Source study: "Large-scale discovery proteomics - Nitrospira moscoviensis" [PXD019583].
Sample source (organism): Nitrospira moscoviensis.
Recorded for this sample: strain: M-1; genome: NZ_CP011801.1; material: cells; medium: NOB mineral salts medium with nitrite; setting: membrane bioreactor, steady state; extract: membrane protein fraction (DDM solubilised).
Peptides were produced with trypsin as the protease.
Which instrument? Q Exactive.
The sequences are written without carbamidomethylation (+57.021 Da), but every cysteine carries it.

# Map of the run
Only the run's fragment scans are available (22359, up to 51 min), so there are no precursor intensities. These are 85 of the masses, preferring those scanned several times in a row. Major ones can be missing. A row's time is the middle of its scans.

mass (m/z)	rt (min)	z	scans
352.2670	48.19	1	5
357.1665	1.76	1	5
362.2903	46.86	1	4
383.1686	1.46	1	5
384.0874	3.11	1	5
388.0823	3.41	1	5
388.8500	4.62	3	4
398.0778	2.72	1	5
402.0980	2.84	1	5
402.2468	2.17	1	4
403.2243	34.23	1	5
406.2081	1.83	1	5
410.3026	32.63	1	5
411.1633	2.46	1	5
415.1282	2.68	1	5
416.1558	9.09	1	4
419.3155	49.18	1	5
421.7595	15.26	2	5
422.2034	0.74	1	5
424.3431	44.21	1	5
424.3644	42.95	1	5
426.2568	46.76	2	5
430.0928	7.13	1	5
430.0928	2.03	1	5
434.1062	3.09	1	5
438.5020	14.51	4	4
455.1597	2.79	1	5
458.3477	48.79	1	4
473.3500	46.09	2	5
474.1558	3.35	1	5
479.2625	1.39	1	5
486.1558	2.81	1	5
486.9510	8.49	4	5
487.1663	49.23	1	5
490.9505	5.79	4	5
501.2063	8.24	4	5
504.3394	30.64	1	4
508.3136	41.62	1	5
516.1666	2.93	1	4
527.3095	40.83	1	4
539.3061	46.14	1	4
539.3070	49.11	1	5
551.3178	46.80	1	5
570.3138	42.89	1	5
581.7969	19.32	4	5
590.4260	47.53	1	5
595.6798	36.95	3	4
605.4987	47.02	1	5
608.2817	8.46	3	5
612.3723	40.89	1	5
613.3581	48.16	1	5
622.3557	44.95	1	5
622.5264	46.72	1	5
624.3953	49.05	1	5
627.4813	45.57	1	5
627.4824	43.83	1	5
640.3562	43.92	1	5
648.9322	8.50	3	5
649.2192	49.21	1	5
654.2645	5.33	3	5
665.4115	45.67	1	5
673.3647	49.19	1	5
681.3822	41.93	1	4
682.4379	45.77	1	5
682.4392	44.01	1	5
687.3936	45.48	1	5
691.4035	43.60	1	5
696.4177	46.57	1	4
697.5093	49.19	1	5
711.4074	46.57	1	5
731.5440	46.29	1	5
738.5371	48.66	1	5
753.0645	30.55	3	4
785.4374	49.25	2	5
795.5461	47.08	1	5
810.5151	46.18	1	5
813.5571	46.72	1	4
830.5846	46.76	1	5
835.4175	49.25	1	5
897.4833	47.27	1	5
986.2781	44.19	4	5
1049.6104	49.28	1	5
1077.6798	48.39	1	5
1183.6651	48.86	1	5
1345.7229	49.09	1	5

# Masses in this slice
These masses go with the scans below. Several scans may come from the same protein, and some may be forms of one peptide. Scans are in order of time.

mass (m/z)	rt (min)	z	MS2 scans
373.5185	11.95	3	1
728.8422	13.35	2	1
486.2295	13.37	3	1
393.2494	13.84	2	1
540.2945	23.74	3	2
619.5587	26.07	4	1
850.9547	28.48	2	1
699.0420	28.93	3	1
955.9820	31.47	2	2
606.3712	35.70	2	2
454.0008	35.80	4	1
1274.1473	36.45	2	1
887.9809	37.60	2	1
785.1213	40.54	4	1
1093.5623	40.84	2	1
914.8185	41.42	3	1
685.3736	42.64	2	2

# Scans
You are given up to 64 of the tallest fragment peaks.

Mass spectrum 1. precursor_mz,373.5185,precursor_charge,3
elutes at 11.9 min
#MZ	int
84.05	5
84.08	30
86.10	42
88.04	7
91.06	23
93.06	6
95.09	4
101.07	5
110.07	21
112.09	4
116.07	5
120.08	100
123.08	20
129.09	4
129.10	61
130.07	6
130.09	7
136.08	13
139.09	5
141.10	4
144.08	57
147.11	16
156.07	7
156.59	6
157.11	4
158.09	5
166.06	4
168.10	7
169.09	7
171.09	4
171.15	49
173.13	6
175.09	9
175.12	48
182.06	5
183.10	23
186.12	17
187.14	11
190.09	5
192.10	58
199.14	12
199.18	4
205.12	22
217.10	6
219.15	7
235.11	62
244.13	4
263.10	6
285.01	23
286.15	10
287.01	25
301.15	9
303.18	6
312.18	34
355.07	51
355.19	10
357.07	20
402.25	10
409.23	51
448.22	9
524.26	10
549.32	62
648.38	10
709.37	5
Peak identities:
  175.12 y1 +R
  312.18 y2 +H
  156.59 y2^2
  409.23 y3 +P
  205.12 y3^2
  524.26 y4 +D
  709.37 y6 +GK
  355.19 y6^2
  286.15 y7^3 +F
  263.10 b2 +DF
  157.11 y1-H2O
  158.09 y1-NH3
  88.04 a1
  235.11 a2
  301.15 int. GKD
  448.22 int. FGKD
  84.08 imm K-NH3
  110.07 imm H
  112.09 imm R-NH3
  120.08 imm F
Hits:
  DFFGKDPHR (0.99)

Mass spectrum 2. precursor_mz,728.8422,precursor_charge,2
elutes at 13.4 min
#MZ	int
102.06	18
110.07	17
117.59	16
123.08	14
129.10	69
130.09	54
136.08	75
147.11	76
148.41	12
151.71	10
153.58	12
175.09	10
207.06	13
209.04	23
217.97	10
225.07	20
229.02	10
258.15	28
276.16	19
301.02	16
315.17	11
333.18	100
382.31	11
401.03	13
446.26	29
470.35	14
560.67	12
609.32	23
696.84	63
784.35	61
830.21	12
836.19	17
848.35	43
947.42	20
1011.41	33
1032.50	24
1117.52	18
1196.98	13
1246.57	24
Peak identities:
  147.11 y1 +K
  276.16 y2 +E
  333.18 y3 +G
  446.26 y4 +L
  609.32 y5 +Y
  848.35 b7
  1011.41 b8 +Y
  129.10 y1-H2O
  130.09 y1-NH3
  258.15 y2-H2O
  315.17 y3-H2O
  784.35 b7-CH4SO
  947.42 b8-CH4SO
  1117.52 b10-CH4SO
  1246.57 b11-CH4SO
  696.84 parent-CH4SO^2
  102.06 imm E
  136.08 imm Y
Hits:
  M(+15.99)RQTAEDYLGEK (0.90)

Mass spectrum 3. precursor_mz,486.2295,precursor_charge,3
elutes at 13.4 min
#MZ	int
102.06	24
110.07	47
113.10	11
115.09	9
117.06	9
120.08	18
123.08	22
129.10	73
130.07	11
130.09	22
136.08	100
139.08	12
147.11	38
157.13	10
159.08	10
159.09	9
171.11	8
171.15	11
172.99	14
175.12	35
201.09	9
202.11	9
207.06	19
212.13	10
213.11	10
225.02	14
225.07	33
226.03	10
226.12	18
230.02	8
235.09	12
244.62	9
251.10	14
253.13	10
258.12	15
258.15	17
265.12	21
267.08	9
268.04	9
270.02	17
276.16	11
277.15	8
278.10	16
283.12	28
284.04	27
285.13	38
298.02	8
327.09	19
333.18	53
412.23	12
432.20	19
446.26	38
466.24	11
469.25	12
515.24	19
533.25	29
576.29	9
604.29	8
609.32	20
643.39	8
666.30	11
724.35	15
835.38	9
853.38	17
Same neutral mass as scan 2, in a different charge state and at about the same time. Recurring here: that scan's y1, y2, y3, y4 and y5.
Peak identities:
  147.11 y1 +K
  276.16 y2 +E
  333.18 y3 +G
  446.26 y4 +L
  609.32 y5 +Y
  724.35 y6 +D
  853.38 y7 +E
  432.20 b3 +M(+15.99)RQ
  533.25 b4 +T
  604.29 b5 +A
  129.10 y1-H2O
  130.09 y1-NH3
  258.15 y2-H2O
  130.07 y2-NH3^2
  835.38 y7-H2O
  469.25 b4-CH4SO
  515.24 b4-H2O
  258.12 b4-H2O^2
  576.29 a5
  102.06 imm E
  136.08 imm Y
Hits:
  M(+15.99)RQTAEDYLGEK (0.99)

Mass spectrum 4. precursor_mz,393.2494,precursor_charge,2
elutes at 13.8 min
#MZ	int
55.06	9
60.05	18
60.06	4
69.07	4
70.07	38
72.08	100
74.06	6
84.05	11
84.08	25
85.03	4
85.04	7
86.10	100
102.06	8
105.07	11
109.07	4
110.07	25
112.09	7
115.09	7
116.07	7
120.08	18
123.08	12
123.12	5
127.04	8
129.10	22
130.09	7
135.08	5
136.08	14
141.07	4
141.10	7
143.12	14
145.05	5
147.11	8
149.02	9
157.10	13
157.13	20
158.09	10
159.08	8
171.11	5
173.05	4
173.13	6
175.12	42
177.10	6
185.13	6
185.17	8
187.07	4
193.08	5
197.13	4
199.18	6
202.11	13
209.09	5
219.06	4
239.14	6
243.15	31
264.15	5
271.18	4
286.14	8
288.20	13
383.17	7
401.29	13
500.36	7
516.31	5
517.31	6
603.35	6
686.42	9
Peak identities:
  175.12 y1 +R
  288.20 y2 +I
  401.29 y3 +I
  500.36 y4 +V
  686.42 y6 +GE
  157.10 b2 +VG
  286.14 b3 +E
  158.09 y1-NH3
  271.18 y2-NH3
  129.10 a2
  159.08 int. GE-CO
  187.07 int. GE
  72.08 imm V
  84.05 imm E-H2O
  86.10 imm L/I
  102.06 imm E
  112.09 imm R-NH3
Hits:
  VGEVIIR (0.99)

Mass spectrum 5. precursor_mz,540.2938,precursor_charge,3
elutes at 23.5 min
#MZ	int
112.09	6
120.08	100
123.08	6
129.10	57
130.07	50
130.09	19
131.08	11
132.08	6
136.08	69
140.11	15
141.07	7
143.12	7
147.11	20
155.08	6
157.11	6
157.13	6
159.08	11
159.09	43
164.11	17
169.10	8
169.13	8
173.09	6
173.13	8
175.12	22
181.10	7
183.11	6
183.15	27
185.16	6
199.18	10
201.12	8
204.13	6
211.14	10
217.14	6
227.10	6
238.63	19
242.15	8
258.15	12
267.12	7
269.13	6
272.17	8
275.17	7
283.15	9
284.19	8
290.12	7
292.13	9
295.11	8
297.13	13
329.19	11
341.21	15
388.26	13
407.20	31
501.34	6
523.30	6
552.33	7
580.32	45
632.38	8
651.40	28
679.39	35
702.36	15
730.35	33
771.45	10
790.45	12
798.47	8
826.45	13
Peak identities:
  147.11 y1 +K
  275.17 y2 +Q
  388.26 y3 +L
  501.34 y4 +I
  632.38 y5 +M
  790.45 y7 +SA
  407.20 b3 +RYS
  730.35 b6 +PPE
  129.10 y1-H2O
  130.09 y1-NH3
  702.36 a6
  290.12 int. SAM
  112.09 imm R-NH3
  136.08 imm Y
Hits:
  RYSPPEVSAMILQK (0.99)

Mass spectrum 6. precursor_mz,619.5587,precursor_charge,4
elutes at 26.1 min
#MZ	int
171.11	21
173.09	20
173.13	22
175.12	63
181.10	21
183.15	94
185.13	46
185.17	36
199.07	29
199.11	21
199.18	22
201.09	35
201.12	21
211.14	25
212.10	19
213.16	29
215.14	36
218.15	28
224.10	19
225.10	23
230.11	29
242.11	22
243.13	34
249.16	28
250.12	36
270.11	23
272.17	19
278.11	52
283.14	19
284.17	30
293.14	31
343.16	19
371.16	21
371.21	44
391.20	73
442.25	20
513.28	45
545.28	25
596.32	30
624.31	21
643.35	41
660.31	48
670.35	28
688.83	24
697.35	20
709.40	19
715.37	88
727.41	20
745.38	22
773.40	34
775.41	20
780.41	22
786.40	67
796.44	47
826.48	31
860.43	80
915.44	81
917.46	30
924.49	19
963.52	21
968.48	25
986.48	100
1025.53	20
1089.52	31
Peak identities:
  284.17 y2 +HK
  371.21 y3 +S
  513.28 y5 +AA
  660.31 y6 +M(+15.99)
  773.40 y7 +L
  860.43 y8 +S
  545.28 y10^2 +TQ
  624.31 y12^2 +SA
  688.83 y13^2 +E
  745.38 y14^2 +I
  715.37 b7
  786.40 b8 +A
  915.44 b9 +E
  986.48 b10 +A
  596.32 y6-CH4SO
  709.40 y7-CH4SO
  796.44 y8-CH4SO
  697.35 b7-H2O
  968.48 b10-H2O
  212.10 int. AAS-H2O
  230.11 int. AAS
Hits:
  KALEGTDAEAIESATQSLM(+15.99)AASHK (0.99)

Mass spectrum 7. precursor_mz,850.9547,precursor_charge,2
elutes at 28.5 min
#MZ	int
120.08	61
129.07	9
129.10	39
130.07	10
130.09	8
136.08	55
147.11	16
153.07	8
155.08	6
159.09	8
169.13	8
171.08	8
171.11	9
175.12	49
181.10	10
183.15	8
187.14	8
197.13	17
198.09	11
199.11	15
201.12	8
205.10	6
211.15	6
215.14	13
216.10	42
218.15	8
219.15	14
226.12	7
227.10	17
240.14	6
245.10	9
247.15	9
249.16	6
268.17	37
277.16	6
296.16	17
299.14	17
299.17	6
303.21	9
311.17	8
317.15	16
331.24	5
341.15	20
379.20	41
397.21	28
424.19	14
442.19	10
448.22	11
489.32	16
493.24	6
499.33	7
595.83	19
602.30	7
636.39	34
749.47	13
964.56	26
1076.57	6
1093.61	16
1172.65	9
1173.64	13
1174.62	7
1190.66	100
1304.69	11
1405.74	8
Peak identities:
  175.12 y1 +R
  303.21 y2 +K
  489.32 y4 +SV
  636.39 y5 +F
  749.47 y6 +I
  964.56 y8 +NT
  1093.61 y9 +E
  1190.66 y10 +P
  595.83 y10^2
  1304.69 y11 +N
  1405.74 y12 +T
  296.16 b3 +(-17.03)-QAI
  397.21 b4 +T
  1076.57 y9-NH3
  1172.65 y10-H2O
  1173.64 y10-NH3
  379.20 b4-H2O
  493.24 b5-H2O
  155.08 a2
  268.17 a3
  187.14 int. IT-CO
  197.13 int. IT-H2O
  198.09 int. TN-H2O
  199.11 int. PE-CO
  215.14 int. IT
  216.10 int. TN
  227.10 int. PE
  341.15 int. NPE
  442.19 int. TNPE
  120.08 imm F
Hits:
  (-17.03)-QAITNPENTIFSVKR (0.99)

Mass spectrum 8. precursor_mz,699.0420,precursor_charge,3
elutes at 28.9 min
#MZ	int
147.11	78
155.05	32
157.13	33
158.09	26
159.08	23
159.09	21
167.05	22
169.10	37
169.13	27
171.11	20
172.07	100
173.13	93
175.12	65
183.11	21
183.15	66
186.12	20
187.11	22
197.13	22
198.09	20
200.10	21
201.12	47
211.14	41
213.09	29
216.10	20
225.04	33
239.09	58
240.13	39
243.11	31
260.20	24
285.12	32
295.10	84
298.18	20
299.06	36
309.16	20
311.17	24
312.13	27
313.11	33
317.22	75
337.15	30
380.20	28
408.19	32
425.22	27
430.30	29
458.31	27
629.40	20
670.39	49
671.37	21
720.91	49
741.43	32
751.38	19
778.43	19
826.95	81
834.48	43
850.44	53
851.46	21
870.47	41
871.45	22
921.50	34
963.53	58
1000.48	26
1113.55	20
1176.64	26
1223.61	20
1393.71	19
Peak identities:
  147.11 y1 +K
  260.20 y2 +L
  317.22 y3 +G
  430.30 y4 +I
  629.40 y7 +AGA
  720.91 y14^2
  778.43 y15^2 +D
  826.95 y16^2 +P
  172.07 b2 +GN
  243.11 b3 +A
  155.05 b2-NH3
  312.13 b4-H2O
  313.11 b4-NH3
  425.22 b5-H2O
  200.10 int. AGA
  298.18 int. SLP
Hits:
  GNASLPDGLREQVEAGAIGLK (0.99)
Likely co-fragmented peptide: SLSSQRPDELLEAPDVLAR, 3+, precursor 699.37. Ions: y1 175.12, b2 201.12, y4 458.31, y6 670.39, y7 741.43, y8 870.47, b10 1113.55

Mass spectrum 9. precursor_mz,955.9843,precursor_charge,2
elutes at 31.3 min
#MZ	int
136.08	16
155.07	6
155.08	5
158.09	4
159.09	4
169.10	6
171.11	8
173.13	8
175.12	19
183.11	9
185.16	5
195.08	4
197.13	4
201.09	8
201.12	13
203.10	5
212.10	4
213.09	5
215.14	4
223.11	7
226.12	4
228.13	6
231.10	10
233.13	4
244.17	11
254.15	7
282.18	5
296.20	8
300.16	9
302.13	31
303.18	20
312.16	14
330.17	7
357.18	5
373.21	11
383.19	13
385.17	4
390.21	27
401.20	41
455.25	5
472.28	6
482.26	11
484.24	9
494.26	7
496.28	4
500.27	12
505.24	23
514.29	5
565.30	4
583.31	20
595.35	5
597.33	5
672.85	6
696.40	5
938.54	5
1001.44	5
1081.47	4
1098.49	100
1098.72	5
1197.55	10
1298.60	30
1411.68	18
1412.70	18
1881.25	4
Peak identities:
  175.12 y1 +R
  303.18 y2 +Q
  390.21 y3 +S
  505.24 y4 +D
  1001.44 y8
  1098.49 y9 +P
  1197.55 y10 +V
  1298.60 y11 +T
  1411.68 y12 +I
  201.12 b2 +VT
  330.17 b3 +E
  401.20 b4 +A
  500.27 b5 +V
  158.09 y1-NH3
  1081.47 y9-NH3
  183.11 b2-H2O
  312.16 b3-H2O
  383.19 b4-H2O
  482.26 b5-H2O
  595.35 b6-H2O
  696.40 b7-H2O
  173.13 a2
  373.21 a4
  472.28 a5
  169.10 int. PA
  171.11 int. AV
  197.13 int. VP
  201.09 int. EA
  203.10 int. TE-CO
  213.09 int. TE-H2O
  215.14 int. IT
  231.10 int. TE
  300.16 int. EAV
  302.13 int. TEA
  136.08 imm Y
Hits:
  VTEAVITVPAYFDDSQR (0.99)

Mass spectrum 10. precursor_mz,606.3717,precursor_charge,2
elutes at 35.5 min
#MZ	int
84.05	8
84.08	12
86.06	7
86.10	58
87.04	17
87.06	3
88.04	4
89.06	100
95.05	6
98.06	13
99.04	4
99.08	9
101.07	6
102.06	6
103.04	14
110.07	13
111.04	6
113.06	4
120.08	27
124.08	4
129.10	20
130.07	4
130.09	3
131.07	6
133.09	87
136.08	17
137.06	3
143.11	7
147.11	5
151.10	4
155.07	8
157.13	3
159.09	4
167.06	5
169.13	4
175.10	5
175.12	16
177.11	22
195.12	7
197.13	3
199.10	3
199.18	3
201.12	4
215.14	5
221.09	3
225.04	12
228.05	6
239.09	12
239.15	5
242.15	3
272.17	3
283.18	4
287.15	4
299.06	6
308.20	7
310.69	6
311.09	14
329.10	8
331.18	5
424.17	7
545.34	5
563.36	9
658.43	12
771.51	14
Peak identities: -
Hits: none found

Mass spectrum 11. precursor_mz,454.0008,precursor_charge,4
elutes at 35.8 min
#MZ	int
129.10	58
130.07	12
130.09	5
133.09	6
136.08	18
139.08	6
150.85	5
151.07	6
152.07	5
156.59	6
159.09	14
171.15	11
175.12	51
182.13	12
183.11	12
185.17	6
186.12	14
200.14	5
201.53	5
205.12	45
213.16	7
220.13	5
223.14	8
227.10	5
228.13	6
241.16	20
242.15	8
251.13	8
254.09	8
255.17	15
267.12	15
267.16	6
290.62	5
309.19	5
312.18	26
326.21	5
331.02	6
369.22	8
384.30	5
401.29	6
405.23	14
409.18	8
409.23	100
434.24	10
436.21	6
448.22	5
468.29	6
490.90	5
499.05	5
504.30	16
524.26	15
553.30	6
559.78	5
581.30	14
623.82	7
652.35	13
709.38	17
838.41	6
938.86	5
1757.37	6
Compared with scan 1, this peptide measures about 694.44 Da heavier. The peaks in common include scan 1's y1, y2, y2^2, y3, y3^2, y4 and y6.
Peak identities:
  175.12 y1 +R
  312.18 y2 +H
  156.59 y2^2
  409.23 y3 +P
  205.12 y3^2
  524.26 y4 +D
  652.35 y5 +K
  709.38 y6 +G
  559.78 y9^2 +DFF
  623.82 y10^2 +K
  241.16 b2 +(+27.99)-VI
  369.22 b3 +Q
  468.29 b4 +V
  223.14 b2-H2O
  213.16 a2
  186.12 int. GK
  200.14 int. QV-CO
  228.13 int. QV
  242.15 int. IQ
  448.22 int. FGKD
Hits:
  (+27.99)-VIQVVKDFFGKDPHR (0.85)
  other (0.15)

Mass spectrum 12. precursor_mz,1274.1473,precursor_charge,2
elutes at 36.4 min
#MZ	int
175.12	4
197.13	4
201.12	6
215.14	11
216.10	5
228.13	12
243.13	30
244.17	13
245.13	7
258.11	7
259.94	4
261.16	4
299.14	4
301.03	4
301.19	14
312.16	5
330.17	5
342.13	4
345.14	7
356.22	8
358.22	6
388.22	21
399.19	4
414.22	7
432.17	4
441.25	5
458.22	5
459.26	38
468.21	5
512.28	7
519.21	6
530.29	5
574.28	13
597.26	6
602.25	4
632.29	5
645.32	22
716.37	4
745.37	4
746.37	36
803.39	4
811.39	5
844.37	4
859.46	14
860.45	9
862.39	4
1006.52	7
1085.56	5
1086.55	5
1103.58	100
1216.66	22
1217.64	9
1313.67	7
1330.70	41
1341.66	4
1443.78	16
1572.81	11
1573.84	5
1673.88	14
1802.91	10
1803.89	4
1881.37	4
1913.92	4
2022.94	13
Peak identities:
  244.17 y2 +PK
  301.19 y3 +G
  388.22 y4 +S
  459.26 y5 +A
  574.28 y6 +D
  645.32 y7 +A
  746.37 y8 +T
  859.46 y9 +I
  1006.52 y10 +F
  1103.58 y11 +P
  1216.66 y12 +L
  1330.70 y13 +N
  1443.78 y14 +I
  1572.81 y15 +E
  1673.88 y16 +T
  1802.91 y17 +E
  243.13 b2 +IE
  356.22 b3 +L
  745.37 b7
  441.25 y5-H2O
  1085.56 y11-H2O
  1086.55 y11-NH3
  1313.67 y13-NH3
  1913.92 y18-NH3
  512.28 b5-H2O
  215.14 a2
  201.12 int. LS
  216.10 int. SQ
  228.13 int. IN
  245.13 int. PF
  258.11 int. QE
  345.14 int. SQE
  432.17 int. SSQE
  458.22 int. TEIN
  530.29 int. PFITA
Hits:
  IELSSSQETEINLPFITADASGPK (0.99)

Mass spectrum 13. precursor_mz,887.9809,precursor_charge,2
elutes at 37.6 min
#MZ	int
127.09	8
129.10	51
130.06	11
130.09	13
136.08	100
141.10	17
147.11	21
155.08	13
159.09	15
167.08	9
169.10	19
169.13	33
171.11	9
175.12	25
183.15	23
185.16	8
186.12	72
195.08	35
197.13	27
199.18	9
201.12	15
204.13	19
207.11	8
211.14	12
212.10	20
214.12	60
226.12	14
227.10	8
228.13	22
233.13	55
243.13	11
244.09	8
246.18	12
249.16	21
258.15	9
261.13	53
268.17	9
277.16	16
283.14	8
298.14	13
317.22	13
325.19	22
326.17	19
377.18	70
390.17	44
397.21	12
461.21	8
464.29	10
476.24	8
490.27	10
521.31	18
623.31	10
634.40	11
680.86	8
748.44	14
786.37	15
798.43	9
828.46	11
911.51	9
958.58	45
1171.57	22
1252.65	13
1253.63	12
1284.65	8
Peak identities:
  147.11 y1 +K
  204.13 y2 +G
  317.22 y3 +L
  464.29 y4 +F
  521.31 y5 +G
  634.40 y6 +L
  748.44 y7 +N
  958.58 y9 +PI
  261.13 b2 +M(+15.99)L
  390.17 b3 +E
  461.21 b4 +A
  129.10 y1-H2O
  130.09 y1-NH3
  186.12 y2-H2O
  197.13 b2-CH4SO
  326.17 b3-CH4SO
  397.21 b4-CH4SO
  233.13 a2
  244.09 int. ADG
  268.17 int. GLP
  325.19 int. PIN
Hits:
  M(+15.99)LEAADGLPINLGFLGK (0.99)

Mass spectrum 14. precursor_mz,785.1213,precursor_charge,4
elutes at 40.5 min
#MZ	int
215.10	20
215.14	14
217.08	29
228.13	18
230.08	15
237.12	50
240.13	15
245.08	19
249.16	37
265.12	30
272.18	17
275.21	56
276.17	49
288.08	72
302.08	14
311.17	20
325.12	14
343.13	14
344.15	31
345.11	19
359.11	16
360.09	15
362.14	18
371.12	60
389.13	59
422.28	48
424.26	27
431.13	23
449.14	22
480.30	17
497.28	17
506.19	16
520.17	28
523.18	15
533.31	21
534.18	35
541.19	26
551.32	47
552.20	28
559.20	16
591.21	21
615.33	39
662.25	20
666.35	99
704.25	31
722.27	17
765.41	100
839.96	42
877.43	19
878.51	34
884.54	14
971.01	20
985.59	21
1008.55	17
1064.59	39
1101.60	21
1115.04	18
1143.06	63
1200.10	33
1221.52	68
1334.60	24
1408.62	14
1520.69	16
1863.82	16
Peak identities:
  275.21 y2 +KK
  422.28 y3 +F
  551.32 y4 +E
  666.35 y5 +D
  765.41 y6 +V
  878.51 y7 +L
  1064.59 y8 +W
  839.96 y13^2
  971.01 y15^2 +FD
  1143.06 y19^2
  533.31 y4-H2O
  343.13 b4-H2O
  559.20 b6-H2O
  722.27 b7-H2O
  228.13 int. LGG
  230.08 int. GGD
  288.08 int. N(+0.98)GD
  344.15 int. VDE
  345.11 int. GGDD
  389.13 int. TN(+0.98)GD
Hits:
  STN(+0.98)GDTYLGGDDFDLRVMDWLVDEFKK (0.75)
  STNGDTYLGGDDFDLRVMDWLVDEFKK with an M+1 precursor (0.15)

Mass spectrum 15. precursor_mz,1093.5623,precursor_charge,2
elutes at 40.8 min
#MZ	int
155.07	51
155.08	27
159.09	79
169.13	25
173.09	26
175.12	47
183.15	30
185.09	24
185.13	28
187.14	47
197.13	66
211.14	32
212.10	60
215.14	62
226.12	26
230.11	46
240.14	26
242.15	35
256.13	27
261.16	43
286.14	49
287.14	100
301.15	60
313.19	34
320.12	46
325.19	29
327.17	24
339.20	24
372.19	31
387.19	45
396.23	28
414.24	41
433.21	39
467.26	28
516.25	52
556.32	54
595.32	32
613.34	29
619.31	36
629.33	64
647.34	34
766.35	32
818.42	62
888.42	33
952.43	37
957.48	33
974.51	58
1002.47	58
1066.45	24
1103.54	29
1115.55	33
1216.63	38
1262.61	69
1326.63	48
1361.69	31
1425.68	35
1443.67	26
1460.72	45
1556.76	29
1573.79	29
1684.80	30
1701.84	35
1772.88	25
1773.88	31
Peak identities:
  287.14 y3 +PGN
  556.32 y5 +RL
  818.42 y7 +FD
  974.51 y9 +GV
  1103.54 y10 +E
  1216.63 y11 +L
  1460.72 y13 +ED
  1573.79 y14 +I
  1701.84 y16 +GA
  1772.88 y17 +A
  173.09 b2 +AT
  230.11 b3 +G
  301.15 b4 +A
  414.24 b5 +L
  613.34 b8 +AGA
  957.48 y9-NH3
  1443.67 y13-NH3
  1556.76 y14-NH3
  1684.80 y16-NH3
  155.08 b2-H2O
  212.10 b3-H2O
  396.23 b5-H2O
  467.26 b6-H2O
  595.32 b8-H2O
  242.15 int. GAL
  286.14 int. EGV
  313.19 int. GALA
  433.21 int. EGVF
  1773.88 y17 isotope
Hits:
  ATGALAGAIEDLEGVFDRLPGN (0.99)

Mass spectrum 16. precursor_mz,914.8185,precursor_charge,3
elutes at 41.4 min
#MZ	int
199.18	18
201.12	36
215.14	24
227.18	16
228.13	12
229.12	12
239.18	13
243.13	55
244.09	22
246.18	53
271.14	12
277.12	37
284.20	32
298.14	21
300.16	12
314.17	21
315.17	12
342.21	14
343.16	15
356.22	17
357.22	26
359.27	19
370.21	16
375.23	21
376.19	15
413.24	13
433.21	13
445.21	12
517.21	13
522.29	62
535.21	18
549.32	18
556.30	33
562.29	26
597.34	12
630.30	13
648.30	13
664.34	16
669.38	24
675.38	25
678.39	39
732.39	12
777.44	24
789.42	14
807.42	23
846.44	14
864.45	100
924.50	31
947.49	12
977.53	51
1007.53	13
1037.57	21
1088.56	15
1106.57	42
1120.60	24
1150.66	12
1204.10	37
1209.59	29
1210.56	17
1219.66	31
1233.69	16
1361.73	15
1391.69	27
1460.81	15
Peak identities:
  246.18 y2 +VK
  375.23 y3 +E
  522.29 y4 +F
  678.39 y6 +GV
  807.42 y7 +E
  864.45 y8 +G
  977.53 y9 +I
  1106.57 y10 +E
  1219.66 y11 +L
  284.20 b3 +IAV
  562.29 b5 +YD
  675.38 b6 +L
  732.39 b7 +G
  789.42 b8 +G
  846.44 b9 +G
  947.49 b10 +T
  1209.59 b12 +FD
  357.22 y3-H2O
  1088.56 y10-H2O
  1391.69 b14-H2O
  199.18 int. IL-CO
  201.12 int. IS
  215.14 int. LE-CO
  227.18 int. IL
  228.13 int. LGG
  229.12 int. DL
  243.13 int. LE
  244.09 int. GEG
  277.12 int. FE
  300.16 int. EIG
  343.16 int. DLGG
  356.22 int. ILE
  376.19 int. FDI
  413.24 int. LEIG
  433.21 int. EGVF
Hits:
  IAVYDLGGGTFDISILEIGEGVFEVK with an M+1 precursor (0.99)

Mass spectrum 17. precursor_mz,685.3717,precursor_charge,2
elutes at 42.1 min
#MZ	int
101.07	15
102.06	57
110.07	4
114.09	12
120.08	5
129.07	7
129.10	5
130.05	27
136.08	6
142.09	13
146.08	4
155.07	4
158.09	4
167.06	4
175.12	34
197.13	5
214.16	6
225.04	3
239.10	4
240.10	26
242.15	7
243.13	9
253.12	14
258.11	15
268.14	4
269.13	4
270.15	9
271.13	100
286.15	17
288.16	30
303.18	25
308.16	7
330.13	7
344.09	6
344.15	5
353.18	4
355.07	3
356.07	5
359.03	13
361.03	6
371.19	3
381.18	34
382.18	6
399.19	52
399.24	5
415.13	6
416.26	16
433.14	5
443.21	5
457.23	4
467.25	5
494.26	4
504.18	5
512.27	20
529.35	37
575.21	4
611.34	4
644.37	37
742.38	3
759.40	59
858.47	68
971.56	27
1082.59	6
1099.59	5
Peak identities:
  175.12 y1 +R
  303.18 y2 +Q
  416.26 y3 +I
  529.35 y4 +L
  644.37 y5 +D
  759.40 y6 +D
  858.47 y7 +V
  971.56 y8 +L
  142.09 b1 +(+27.99)-L
  271.13 b2 +E
  399.19 b3 +Q
  512.27 b4 +L
  611.34 b5 +V
  158.09 y1-NH3
  286.15 y2-NH3
  399.24 y3-NH3
  742.38 y6-NH3
  1082.59 y9-NH3
  253.12 b2-H2O
  381.18 b3-H2O
  494.26 b4-H2O
  114.09 a1
  243.13 a2
  371.19 a3
  214.16 int. QL-CO
  240.10 int. EQ-H2O
  242.15 int. QL
  258.11 int. EQ
  330.13 int. VDD
  344.15 int. DDL
  443.21 int. LVDD
  457.23 int. DDLI
  101.07 imm Q
  102.06 imm E
Hits:
  (+27.99)-LEQLVDDLIQR (0.85)
  other (0.15)

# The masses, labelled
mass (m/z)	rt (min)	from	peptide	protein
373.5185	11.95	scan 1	DFFGKDPHR	dnaK
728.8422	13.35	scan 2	M(+15.99)RQTAEDYLGEK	dnaK
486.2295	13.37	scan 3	M(+15.99)RQTAEDYLGEK	dnaK
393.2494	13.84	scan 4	VGEVIIR	ureC
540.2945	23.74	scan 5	RYSPPEVSAMILQK	dnaK
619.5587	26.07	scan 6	KALEGTDAEAIESATQSLM(+15.99)AASHK	dnaK
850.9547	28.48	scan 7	(-17.03)-QAITNPENTIFSVKR	dnaK
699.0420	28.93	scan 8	GNASLPDGLREQVEAGAIGLK	ureC
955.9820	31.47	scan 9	VTEAVITVPAYFDDSQR	dnaK
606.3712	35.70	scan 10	no label	-
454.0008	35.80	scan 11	(+27.99)-VIQVVKDFFGKDPHR	dnaK
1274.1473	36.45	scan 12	IELSSSQETEINLPFITADASGPK	dnaK
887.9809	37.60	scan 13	M(+15.99)LEAADGLPINLGFLGK	ureC
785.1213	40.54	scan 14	STN(+0.98)GDTYLGGDDFDLRVMDWLVDEFKK (uncertain)	dnaK
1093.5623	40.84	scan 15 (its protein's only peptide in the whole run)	ATGALAGAIEDLEGVFDRLPGN	Putative membrane protein (A0A0K2GFV9) (rests on one peptide)
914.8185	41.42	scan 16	IAVYDLGGGTFDISILEIGEGVFEVK with an M+1 precursor	dnaK
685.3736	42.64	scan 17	(+27.99)-LEQLVDDLIQR	dnaK

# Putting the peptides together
- Scans 1, 2, 3, 5, 6, 7, 9, 11, 12, 14, 16 and 17: 11 peptides of Chaperone protein DnaK (dnaK, A0A0K2GDF1). These scans cover residues 57-71, 109-151, 189-241, 266-289, 300-310, 344-358 and 569-592 of its 639 residues.
- Scans 4, 8 and 13: 3 peptides of Urease subunit alpha (ureC, A0A0K2G9Q9). These scans cover residues 183-220 and 370-376 of its 575 residues.